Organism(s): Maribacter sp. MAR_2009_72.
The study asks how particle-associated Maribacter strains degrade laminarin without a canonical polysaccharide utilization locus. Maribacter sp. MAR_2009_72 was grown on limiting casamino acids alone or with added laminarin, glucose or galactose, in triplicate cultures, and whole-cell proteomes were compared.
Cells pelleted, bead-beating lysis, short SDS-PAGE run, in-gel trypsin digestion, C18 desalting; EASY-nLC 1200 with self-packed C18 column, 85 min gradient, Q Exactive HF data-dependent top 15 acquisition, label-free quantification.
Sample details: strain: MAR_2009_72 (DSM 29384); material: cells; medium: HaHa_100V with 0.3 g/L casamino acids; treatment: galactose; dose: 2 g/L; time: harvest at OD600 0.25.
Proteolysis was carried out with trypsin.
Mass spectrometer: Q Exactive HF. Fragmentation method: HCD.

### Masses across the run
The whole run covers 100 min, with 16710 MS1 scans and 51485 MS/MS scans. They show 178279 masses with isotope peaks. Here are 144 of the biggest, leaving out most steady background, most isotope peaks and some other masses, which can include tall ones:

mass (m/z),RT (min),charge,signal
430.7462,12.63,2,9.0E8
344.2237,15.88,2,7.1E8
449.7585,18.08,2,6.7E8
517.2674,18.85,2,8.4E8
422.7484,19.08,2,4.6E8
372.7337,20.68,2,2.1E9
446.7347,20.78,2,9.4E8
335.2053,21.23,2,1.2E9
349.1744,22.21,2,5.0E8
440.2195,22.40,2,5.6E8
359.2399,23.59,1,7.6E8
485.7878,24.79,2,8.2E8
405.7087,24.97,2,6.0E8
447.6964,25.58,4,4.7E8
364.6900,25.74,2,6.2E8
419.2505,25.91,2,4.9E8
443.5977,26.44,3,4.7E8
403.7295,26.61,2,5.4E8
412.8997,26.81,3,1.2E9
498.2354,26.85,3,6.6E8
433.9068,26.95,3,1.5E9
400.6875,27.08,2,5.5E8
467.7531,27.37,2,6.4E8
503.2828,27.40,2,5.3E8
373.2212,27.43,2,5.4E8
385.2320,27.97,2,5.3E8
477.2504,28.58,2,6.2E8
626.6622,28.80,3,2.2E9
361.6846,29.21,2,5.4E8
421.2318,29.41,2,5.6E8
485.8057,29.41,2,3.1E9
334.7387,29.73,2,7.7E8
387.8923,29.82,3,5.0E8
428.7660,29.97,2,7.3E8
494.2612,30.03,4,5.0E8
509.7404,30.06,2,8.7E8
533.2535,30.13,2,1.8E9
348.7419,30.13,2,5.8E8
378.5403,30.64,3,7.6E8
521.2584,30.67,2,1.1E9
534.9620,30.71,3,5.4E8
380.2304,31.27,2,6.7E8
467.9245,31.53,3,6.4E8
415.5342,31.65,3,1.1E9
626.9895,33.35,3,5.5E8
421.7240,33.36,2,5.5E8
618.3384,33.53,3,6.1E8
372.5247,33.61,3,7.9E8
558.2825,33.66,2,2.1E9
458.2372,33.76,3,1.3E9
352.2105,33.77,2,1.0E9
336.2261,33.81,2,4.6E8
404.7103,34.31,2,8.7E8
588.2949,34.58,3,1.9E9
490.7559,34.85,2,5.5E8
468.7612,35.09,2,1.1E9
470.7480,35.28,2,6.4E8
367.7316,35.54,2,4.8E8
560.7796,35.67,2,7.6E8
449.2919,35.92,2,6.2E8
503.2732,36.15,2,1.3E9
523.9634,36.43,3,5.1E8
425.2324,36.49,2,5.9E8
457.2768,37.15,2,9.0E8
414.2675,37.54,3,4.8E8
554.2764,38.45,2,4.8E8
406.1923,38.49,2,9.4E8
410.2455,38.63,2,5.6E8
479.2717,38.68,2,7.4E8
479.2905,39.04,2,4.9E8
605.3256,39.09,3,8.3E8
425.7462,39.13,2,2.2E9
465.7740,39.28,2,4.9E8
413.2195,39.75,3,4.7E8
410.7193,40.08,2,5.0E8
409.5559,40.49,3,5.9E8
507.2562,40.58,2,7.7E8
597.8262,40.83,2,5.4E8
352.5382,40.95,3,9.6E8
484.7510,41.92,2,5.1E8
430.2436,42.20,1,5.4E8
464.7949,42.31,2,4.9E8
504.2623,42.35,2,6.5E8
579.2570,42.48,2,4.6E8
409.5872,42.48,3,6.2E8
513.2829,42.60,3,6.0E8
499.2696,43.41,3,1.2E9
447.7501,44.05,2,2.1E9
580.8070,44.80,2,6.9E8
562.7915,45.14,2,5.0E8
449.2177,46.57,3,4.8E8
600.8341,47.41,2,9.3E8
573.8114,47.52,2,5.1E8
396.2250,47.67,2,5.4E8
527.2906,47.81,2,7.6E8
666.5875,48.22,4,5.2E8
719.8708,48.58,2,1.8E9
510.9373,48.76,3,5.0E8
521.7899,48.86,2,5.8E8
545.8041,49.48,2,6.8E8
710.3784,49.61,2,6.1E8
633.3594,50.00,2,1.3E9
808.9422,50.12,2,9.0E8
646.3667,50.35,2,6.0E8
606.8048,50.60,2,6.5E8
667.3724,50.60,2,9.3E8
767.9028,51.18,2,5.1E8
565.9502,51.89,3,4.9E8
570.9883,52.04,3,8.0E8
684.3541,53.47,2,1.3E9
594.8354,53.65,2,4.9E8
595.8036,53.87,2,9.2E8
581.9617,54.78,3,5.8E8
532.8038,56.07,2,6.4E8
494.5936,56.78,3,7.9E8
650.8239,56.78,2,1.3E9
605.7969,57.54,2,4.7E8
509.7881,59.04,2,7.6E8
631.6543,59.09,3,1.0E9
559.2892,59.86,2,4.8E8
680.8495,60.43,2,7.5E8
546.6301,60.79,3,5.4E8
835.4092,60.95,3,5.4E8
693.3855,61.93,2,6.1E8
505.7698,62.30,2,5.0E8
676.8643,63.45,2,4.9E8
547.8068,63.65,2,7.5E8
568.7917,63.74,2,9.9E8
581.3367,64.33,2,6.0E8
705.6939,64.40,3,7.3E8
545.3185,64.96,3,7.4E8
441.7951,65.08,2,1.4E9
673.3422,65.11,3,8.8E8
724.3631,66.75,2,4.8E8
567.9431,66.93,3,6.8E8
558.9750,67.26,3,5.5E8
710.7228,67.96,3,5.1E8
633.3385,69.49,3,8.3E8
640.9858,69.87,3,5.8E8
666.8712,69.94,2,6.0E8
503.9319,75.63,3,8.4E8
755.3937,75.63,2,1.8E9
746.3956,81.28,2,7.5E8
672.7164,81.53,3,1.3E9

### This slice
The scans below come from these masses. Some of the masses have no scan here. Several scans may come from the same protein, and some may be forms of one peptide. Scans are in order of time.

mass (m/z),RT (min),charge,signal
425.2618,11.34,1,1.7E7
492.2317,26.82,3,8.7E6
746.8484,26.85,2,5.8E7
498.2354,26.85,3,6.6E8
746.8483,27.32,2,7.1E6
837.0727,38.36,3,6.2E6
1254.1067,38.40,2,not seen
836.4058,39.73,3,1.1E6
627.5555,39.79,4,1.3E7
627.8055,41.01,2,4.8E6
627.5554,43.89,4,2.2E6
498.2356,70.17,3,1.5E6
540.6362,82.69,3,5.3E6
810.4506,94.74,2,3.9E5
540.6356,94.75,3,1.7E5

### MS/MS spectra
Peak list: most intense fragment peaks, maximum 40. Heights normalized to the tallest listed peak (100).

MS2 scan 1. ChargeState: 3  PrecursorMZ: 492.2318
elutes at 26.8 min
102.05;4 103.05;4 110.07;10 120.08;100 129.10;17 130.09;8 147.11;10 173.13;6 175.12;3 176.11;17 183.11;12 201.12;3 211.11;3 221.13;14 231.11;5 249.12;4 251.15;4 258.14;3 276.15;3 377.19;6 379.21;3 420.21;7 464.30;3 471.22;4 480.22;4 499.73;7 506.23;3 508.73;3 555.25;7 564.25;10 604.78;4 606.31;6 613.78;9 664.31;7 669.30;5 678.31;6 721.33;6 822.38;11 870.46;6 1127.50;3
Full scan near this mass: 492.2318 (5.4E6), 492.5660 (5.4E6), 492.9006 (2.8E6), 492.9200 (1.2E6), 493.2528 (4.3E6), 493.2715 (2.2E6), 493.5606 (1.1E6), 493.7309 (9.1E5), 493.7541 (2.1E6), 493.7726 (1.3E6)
Candidates:
* FTVE(-h2o)GHTDSVGSEK: fairly confident
From: Outer membrane protein OmpA (SAMN05192545_3571, A0ABY0UYE1, Maribacter dokdonensis)
Fragment annotation: 147.11: y1, 276.15: y2, 420.21: y4, 606.31: y6, 721.33: y7, 822.38: y8, 480.22: y9²⁺, 508.73: y10²⁺, 1127.50: y11, 564.25: y11²⁺, 613.78: y12²⁺, 664.31: y13²⁺, 249.12: b2, 129.10: y1-H2O, 130.09: y1-NH3, 258.14: y2-H2O, 471.22: y9-H2O²⁺, 499.73: y10-H2O²⁺, 555.25: y11-H2O²⁺, 604.78: y12-H2O²⁺, 231.11: b2-H2O, 221.13: a2, 173.13: int TV-CO, 183.11: int VE(-h2o)-CO, 201.12: int TV, 211.11: int VE(-h2o), 102.05: imm(E), 110.07: imm(H), 120.08: imm(F)

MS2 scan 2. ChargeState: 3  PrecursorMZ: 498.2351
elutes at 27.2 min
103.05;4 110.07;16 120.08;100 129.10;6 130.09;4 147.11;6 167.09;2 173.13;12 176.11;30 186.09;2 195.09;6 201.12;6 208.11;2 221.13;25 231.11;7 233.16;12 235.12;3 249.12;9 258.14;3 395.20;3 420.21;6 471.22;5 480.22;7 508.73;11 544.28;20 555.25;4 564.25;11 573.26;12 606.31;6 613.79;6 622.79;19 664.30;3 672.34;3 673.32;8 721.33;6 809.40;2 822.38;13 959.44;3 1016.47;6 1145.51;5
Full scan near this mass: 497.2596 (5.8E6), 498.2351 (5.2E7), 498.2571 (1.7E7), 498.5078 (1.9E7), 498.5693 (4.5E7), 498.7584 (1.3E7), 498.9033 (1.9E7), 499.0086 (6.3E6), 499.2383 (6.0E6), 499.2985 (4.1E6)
Compared with scan 1, the neutral mass is about 18.01 Da heavier. Recurring here: scan 1's b2, y1, y4, y6, y7, y8, y9²⁺ and y10²⁺. Moved by the same mass, divided by the ion's charge: scan 1's y11 to 1145.51, y11²⁺ to 573.26, y12²⁺ to 622.79, y13²⁺ to 673.32.
Candidates:
* FTVEGHTDSVGSEK: confident
From: Outer membrane protein OmpA (SAMN05192545_3571, A0ABY0UYE1, Maribacter dokdonensis)
Fragment annotation: 147.11: y1, 420.21: y4, 606.31: y6, 721.33: y7, 822.38: y8, 959.44: y9, 480.22: y9²⁺, 1016.47: y10, 508.73: y10²⁺, 1145.51: y11, 573.26: y11²⁺, 622.79: y12²⁺, 673.32: y13²⁺, 249.12: b2, 129.10: y1-H2O, 130.09: y1-NH3, 258.14: y2-H2O, 471.22: y9-H2O²⁺, 564.25: y11-H2O²⁺, 613.79: y12-H2O²⁺, 664.30: y13-H2O²⁺, 231.11: b2-H2O, 221.13: a2, 167.09: int GH-CO, 173.13: int TV-CO, 195.09: int GH, 201.12: int TV, 110.07: imm(H), 120.08: imm(F)

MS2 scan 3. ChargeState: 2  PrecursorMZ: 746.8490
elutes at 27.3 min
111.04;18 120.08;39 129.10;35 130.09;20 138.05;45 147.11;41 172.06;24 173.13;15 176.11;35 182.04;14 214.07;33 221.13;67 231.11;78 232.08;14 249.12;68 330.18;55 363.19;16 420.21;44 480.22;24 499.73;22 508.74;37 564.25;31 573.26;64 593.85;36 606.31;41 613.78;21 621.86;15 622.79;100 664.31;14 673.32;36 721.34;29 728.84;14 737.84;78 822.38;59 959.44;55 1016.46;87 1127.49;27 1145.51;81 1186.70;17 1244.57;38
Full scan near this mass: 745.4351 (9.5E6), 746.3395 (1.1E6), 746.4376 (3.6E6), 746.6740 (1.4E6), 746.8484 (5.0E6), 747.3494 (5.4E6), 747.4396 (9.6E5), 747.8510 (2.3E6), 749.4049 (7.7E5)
Same neutral mass as scan 2, in a different charge state and at about the same time. The peaks in common include that scan's y9, y9²⁺, y10, y10²⁺, y11, y11²⁺, y12²⁺ and y13²⁺.
Candidates:
* FTVEGHTDSVGSEK: confident
From: Outer membrane protein OmpA (SAMN05192545_3571, A0ABY0UYE1, Maribacter dokdonensis)
Fragment annotation: 147.11: y1, 363.19: y3, 420.21: y4, 606.31: y6, 721.34: y7, 822.38: y8, 959.44: y9, 480.22: y9²⁺, 1016.46: y10, 508.74: y10²⁺, 1145.51: y11, 573.26: y11²⁺, 1244.57: y12, 622.79: y12²⁺, 673.32: y13²⁺, 249.12: b2, 129.10: y1-H2O, 130.09: y1-NH3, 499.73: y10-H2O²⁺, 1127.49: y11-H2O, 564.25: y11-H2O²⁺, 664.31: y13-H2O²⁺, 231.11: b2-H2O, 330.18: b3-H2O, 221.13: a2, 737.84: precursor-H2O²⁺, 120.08: imm(F)

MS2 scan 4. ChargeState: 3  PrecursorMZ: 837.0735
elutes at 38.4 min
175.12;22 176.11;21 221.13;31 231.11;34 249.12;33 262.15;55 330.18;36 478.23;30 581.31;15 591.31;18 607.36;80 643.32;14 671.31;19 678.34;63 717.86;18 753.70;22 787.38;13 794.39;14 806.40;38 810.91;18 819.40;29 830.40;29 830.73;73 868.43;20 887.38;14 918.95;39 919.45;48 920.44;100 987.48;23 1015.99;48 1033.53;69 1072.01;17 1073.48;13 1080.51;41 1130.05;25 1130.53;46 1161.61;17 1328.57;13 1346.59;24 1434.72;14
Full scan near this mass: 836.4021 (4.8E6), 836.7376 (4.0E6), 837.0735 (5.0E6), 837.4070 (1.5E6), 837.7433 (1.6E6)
Candidates:
* FTVEGHTDSVGSEKLNQSLSESR as its M+2 isotope: confident
From: Outer membrane protein OmpA (SAMN05192545_3571, A0ABY0UYE1, Maribacter dokdonensis)
Fragment annotation: 175.12: y1, 262.15: y2, 478.23: y4, 591.31: y5, 678.34: y6, 806.40: y7, 920.44: y8, 1033.53: y9, 1161.61: y10, 581.31: y10²⁺, 1434.72: y13, 717.86: y13²⁺, 810.91: y15²⁺, 868.43: y16²⁺, 918.95: y17²⁺, 987.48: y18²⁺, 1015.99: y19²⁺, 1080.51: y20²⁺, 1130.05: y21²⁺, 753.70: y21³⁺, 787.38: y22³⁺, 249.12: b2, 671.31: b6, 887.38: b8, 1073.48: b10, 1346.59: b13, 794.39: b15²⁺, 231.11: b2-H2O, 330.18: b3-H2O, 1328.57: b13-H2O, 221.13: a2, 643.32: a6, 830.40: precursor-H2O³⁺, 830.73: precursor-NH3³⁺, 919.45: y17²⁺ M+1

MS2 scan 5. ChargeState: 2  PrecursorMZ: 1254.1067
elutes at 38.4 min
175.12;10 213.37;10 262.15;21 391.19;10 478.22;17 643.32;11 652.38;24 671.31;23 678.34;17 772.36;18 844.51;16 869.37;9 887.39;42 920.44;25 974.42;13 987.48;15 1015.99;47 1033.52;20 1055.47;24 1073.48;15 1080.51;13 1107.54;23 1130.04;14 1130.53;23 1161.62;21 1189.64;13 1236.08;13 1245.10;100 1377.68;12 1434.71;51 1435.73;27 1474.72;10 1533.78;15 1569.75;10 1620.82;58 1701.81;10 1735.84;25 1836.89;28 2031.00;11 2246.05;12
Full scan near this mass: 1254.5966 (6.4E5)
Compared with scan 2, this peptide measures about 1014.52 Da heavier. Shifted by that mass: that scan's y1 to 1161.62 (y10 here), y4 to 1434.71 (y13 here), y6 to 1620.82 (y15 here), y7 to 1735.84 (y16 here), y8 to 1836.89 (y17 here).
Candidates:
* FTVEGHTDSVGSEKLNQSLSESR: confident
From: Outer membrane protein OmpA (SAMN05192545_3571, A0ABY0UYE1, Maribacter dokdonensis)
Fragment annotation: 175.12: y1, 262.15: y2, 391.19: y3, 478.22: y4, 678.34: y6, 920.44: y8, 1033.52: y9, 1161.62: y10, 1377.68: y12, 1434.71: y13, 1533.78: y14, 1620.82: y15, 1735.84: y16, 1836.89: y17, 987.48: y18²⁺, 2031.00: y19, 1015.99: y19²⁺, 1080.51: y20²⁺, 1130.04: y21²⁺, 671.31: b6, 772.36: b7, 887.39: b8, 974.42: b9, 1073.48: b10, 1701.81: b16, 2246.05: b21, 869.37: b8-H2O, 1055.47: b10-H2O, 1569.75: b15-H2O, 643.32: a6, 1245.10: precursor-H2O²⁺

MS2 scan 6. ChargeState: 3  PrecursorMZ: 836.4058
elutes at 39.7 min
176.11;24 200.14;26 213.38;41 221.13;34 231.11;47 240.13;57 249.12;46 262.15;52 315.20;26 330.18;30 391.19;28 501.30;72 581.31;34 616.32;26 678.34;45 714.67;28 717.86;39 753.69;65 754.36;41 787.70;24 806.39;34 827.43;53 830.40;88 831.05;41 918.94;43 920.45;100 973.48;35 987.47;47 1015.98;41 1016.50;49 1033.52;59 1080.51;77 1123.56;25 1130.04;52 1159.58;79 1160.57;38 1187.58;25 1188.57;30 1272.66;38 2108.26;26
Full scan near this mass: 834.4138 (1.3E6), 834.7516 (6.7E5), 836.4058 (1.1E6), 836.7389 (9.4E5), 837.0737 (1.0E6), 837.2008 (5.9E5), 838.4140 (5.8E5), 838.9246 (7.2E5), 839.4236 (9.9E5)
The same neutral mass as scan 5, at another charge. The peaks in common include that scan's y3, y6, y8, y9, y18²⁺, y19²⁺, y20²⁺ and y21²⁺.
Candidates:
* FTVEGHTDSVGSEKLNQSLSESR: confident
From: Outer membrane protein OmpA (SAMN05192545_3571, A0ABY0UYE1, Maribacter dokdonensis)
Fragment annotation: 262.15: y2, 391.19: y3, 678.34: y6, 806.39: y7, 920.45: y8, 1033.52: y9, 581.31: y10²⁺, 717.86: y13²⁺, 918.94: y17²⁺, 987.47: y18²⁺, 1015.98: y19²⁺, 1080.51: y20²⁺, 1130.04: y21²⁺, 753.69: y21³⁺, 249.12: b2, 1016.50: y9-NH3, 1272.66: y11-H2O, 231.11: b2-H2O, 330.18: b3-H2O, 754.36: b7-H2O, 221.13: a2, 830.40: precursor-H2O³⁺

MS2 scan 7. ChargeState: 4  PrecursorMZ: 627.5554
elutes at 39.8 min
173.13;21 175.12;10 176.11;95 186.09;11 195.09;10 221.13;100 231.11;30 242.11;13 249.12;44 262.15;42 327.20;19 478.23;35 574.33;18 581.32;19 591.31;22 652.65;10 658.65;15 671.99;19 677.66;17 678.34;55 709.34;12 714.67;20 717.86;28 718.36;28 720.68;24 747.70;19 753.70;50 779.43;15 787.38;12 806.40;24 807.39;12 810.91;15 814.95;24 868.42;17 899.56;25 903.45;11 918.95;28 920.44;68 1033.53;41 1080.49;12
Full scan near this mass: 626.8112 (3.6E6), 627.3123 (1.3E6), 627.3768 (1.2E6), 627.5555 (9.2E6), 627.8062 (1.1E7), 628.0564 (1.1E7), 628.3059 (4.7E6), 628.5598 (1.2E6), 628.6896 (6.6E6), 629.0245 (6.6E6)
Same neutral mass as scan 6, at another charge and at about the same time. Shared peaks include that scan's y2, y6, y7, y8, y9, y13²⁺, y17²⁺ and y21³⁺.
Candidates:
* FTVEGHTDSVGSEKLNQSLSESR: confident
From: Outer membrane protein OmpA (SAMN05192545_3571, A0ABY0UYE1, Maribacter dokdonensis)
Fragment annotation: 175.12: y1, 262.15: y2, 478.23: y4, 591.31: y5, 678.34: y6, 806.40: y7, 920.44: y8, 1033.53: y9, 717.86: y13²⁺, 810.91: y15²⁺, 868.42: y16²⁺, 918.95: y17²⁺, 658.65: y18³⁺, 677.66: y19³⁺, 720.68: y20³⁺, 753.70: y21³⁺, 787.38: y22³⁺, 249.12: b2, 709.34: y13-NH3²⁺, 231.11: b2-H2O, 221.13: a2, 195.09: int GH, 718.36: y13²⁺ M+1

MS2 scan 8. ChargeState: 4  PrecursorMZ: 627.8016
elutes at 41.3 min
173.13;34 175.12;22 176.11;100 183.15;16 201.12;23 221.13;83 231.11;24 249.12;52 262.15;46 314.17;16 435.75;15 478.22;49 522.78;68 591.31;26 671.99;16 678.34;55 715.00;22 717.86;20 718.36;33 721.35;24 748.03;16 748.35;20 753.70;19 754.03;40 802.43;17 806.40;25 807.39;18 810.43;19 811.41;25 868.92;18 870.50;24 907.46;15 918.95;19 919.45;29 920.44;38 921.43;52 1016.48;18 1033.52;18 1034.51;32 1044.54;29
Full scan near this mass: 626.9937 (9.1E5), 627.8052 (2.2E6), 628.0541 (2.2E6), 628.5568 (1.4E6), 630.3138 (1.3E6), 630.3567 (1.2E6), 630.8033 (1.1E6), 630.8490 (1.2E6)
Against scan 5, the neutral mass is about 0.98 Da heavier. Recurring here: scan 5's y1, y2, y4 and y6. Shifted by that mass, divided by the ion's charge: scan 5's y8 to 921.43, y9 to 1034.51, y19²⁺ to 1016.48.
Candidates:
* FTVEGHTDSVGSEKLN(deam)QSLSESR: tentative
* FTVEGHTDSVGSEKLNQ(deam)SLSESR: doubtful
These differ only in where the modification sits.
From: Outer membrane protein OmpA (SAMN05192545_3571, A0ABY0UYE1, Maribacter dokdonensis)
Fragment annotation under the best match: 175.12: y1, 262.15: y2, 478.22: y4, 591.31: y5, 678.34: y6, 806.40: y7, 921.43: y8, 1034.51: y9, 718.36: y13²⁺, 811.41: y15²⁺, 868.92: y16²⁺, 919.45: y17²⁺, 1016.48: y19²⁺, 754.03: y21³⁺, 249.12: b2, 231.11: b2-H2O, 221.13: a2, 173.13: int TV-CO, 201.12: int TV

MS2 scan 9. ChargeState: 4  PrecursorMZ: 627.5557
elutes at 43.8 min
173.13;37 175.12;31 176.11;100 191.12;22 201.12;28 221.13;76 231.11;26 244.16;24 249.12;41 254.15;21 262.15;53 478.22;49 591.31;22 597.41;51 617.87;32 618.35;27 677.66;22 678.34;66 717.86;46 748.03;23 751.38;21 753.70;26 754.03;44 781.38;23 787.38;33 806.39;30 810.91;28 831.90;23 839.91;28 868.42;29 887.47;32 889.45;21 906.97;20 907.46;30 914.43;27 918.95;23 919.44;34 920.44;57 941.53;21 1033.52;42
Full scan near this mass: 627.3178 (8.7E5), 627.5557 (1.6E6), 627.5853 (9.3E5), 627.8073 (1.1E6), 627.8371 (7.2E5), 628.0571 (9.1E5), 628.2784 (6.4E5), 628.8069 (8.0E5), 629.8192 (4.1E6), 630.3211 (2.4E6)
The same precursor as scan 7, but 4 min later. Recurring here: scan 7's y9, y13²⁺, y15²⁺, y16²⁺, y17²⁺, y19³⁺, y21³⁺ and y22³⁺.
Candidates:
* FTVEGHTDSVGSEKLNQSLSESR: confident
From: Outer membrane protein OmpA (SAMN05192545_3571, A0ABY0UYE1, Maribacter dokdonensis)
Fragment annotation: 175.12: y1, 262.15: y2, 478.22: y4, 591.31: y5, 678.34: y6, 806.39: y7, 920.44: y8, 1033.52: y9, 717.86: y13²⁺, 810.91: y15²⁺, 868.42: y16²⁺, 918.95: y17²⁺, 677.66: y19³⁺, 753.70: y21³⁺, 787.38: y22³⁺, 249.12: b2, 231.11: b2-H2O, 221.13: a2, 173.13: int TV-CO, 201.12: int TV, 754.03: y21³⁺ M+1

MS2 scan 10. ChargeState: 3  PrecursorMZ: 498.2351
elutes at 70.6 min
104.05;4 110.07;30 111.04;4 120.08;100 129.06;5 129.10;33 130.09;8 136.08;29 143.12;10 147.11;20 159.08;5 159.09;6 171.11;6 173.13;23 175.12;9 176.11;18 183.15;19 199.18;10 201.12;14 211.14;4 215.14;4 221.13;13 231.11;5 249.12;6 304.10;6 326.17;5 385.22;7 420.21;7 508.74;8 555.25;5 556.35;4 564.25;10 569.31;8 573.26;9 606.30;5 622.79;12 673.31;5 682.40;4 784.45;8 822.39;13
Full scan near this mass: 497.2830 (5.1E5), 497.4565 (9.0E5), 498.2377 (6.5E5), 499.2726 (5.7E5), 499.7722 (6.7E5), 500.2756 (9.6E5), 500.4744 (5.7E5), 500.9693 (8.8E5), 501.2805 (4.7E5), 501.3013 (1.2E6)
Same precursor as scan 2, but 43 min later. Shared peaks include scan 2's y1, y4, y6, y8, y10²⁺, y11²⁺, y12²⁺ and y13²⁺.
Candidates:
* FTVEGHTDSVGSEK: confident
From: Outer membrane protein OmpA (SAMN05192545_3571, A0ABY0UYE1, Maribacter dokdonensis)
Fragment annotation: 147.11: y1, 420.21: y4, 606.30: y6, 822.39: y8, 508.74: y10²⁺, 573.26: y11²⁺, 622.79: y12²⁺, 673.31: y13²⁺, 249.12: b2, 129.10: y1-H2O, 130.09: y1-NH3, 564.25: y11-H2O²⁺, 231.11: b2-H2O, 221.13: a2, 173.13: int TV-CO, 201.12: int TV, 110.07: imm(H), 120.08: imm(F)

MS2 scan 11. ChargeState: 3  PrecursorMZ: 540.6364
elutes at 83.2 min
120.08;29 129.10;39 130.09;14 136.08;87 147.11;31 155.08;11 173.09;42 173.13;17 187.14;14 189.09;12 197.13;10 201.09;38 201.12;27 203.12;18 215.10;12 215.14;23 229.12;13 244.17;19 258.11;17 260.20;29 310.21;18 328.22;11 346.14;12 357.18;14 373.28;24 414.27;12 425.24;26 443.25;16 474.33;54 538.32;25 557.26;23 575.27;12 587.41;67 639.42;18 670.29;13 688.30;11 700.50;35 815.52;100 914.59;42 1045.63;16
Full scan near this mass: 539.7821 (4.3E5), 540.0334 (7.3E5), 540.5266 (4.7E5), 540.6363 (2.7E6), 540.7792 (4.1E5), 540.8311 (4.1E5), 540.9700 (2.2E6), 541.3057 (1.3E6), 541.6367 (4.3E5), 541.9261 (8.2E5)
Candidates:
* AESTSVMVDIITILK: confident
From: Outer membrane protein OmpA (SAMN05192545_3571, A0ABY0UYE1, Maribacter dokdonensis)
Fragment annotation: 147.11: y1, 260.20: y2, 373.28: y3, 187.14: y3²⁺, 474.33: y4, 587.41: y5, 700.50: y6, 815.52: y7, 914.59: y8, 1045.63: y9, 201.09: b2, 575.27: b6, 129.10: y1-H2O, 130.09: y1-NH3, 557.26: b6-H2O, 688.30: b7-H2O, 173.09: a2, 189.09: int ST, 197.13: int IT-H2O, 201.12: int DI-CO, 215.10: int VD, 215.14: int IT, 229.12: int DI, 310.21: int IIT-H2O, 328.22: int IIT, 346.14: int MVD, 443.25: int DIIT

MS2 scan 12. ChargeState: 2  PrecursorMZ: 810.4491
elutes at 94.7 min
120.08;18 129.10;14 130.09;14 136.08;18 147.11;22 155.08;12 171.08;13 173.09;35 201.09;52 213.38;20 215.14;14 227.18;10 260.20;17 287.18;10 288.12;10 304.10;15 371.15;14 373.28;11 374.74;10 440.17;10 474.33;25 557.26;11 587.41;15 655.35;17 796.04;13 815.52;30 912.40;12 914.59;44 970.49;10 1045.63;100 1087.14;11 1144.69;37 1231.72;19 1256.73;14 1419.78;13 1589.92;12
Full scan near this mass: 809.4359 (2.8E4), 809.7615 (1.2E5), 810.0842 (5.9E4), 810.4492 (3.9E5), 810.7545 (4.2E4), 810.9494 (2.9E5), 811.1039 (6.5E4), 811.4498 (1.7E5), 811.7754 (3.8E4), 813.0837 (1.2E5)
Same neutral mass as scan 11, in a different charge state, but 12 min later. Recurring here: that scan's y1, y2, y3, y4, y5, y7, y8 and y9.
Candidates:
* AESTSVMVDIITILK: confident
From: Outer membrane protein OmpA (SAMN05192545_3571, A0ABY0UYE1, Maribacter dokdonensis)
Fragment annotation: 147.11: y1, 260.20: y2, 373.28: y3, 474.33: y4, 587.41: y5, 815.52: y7, 914.59: y8, 1045.63: y9, 1144.69: y10, 1231.72: y11, 201.09: b2, 288.12: b3, 129.10: y1-H2O, 130.09: y1-NH3, 371.15: b4-H2O, 557.26: b6-H2O, 173.09: a2, 215.14: int IT, 227.18: int II

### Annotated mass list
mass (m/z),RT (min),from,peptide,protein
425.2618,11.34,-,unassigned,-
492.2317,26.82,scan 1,FTVE(-h2o)GHTDSVGSEK,Outer membrane protein OmpA (A0ABY0UYE1)
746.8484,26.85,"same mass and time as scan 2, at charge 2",FTVEGHTDSVGSEK,Outer membrane protein OmpA (A0ABY0UYE1)
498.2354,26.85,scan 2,FTVEGHTDSVGSEK,Outer membrane protein OmpA (A0ABY0UYE1)
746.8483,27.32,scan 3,FTVEGHTDSVGSEK,Outer membrane protein OmpA (A0ABY0UYE1)
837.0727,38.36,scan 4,FTVEGHTDSVGSEKLNQSLSESR as its M+2 isotope,Outer membrane protein OmpA (A0ABY0UYE1)
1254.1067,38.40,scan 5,FTVEGHTDSVGSEKLNQSLSESR,Outer membrane protein OmpA (A0ABY0UYE1)
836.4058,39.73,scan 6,FTVEGHTDSVGSEKLNQSLSESR,Outer membrane protein OmpA (A0ABY0UYE1)
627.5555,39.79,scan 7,FTVEGHTDSVGSEKLNQSLSESR,Outer membrane protein OmpA (A0ABY0UYE1)
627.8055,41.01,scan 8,FTVEGHTDSVGSEKLN(deam)QSLSESR (site uncertain),Outer membrane protein OmpA (A0ABY0UYE1)
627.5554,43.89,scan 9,FTVEGHTDSVGSEKLNQSLSESR,Outer membrane protein OmpA (A0ABY0UYE1)
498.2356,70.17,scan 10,FTVEGHTDSVGSEK,Outer membrane protein OmpA (A0ABY0UYE1)
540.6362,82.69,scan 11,AESTSVMVDIITILK,Outer membrane protein OmpA (A0ABY0UYE1)
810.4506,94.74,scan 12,AESTSVMVDIITILK,Outer membrane protein OmpA (A0ABY0UYE1)
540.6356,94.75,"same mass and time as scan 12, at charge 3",AESTSVMVDIITILK,Outer membrane protein OmpA (A0ABY0UYE1)

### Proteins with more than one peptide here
- Scans 1, 2, 3, 4, 5, 6, 7, 8, 9, 10, 11 and 12: 3 peptides of Outer membrane protein OmpA (SAMN05192545_3571, A0ABY0UYE1, Maribacter dokdonensis). These scans cover residues 354-368 and 375-397 of its 447 residues.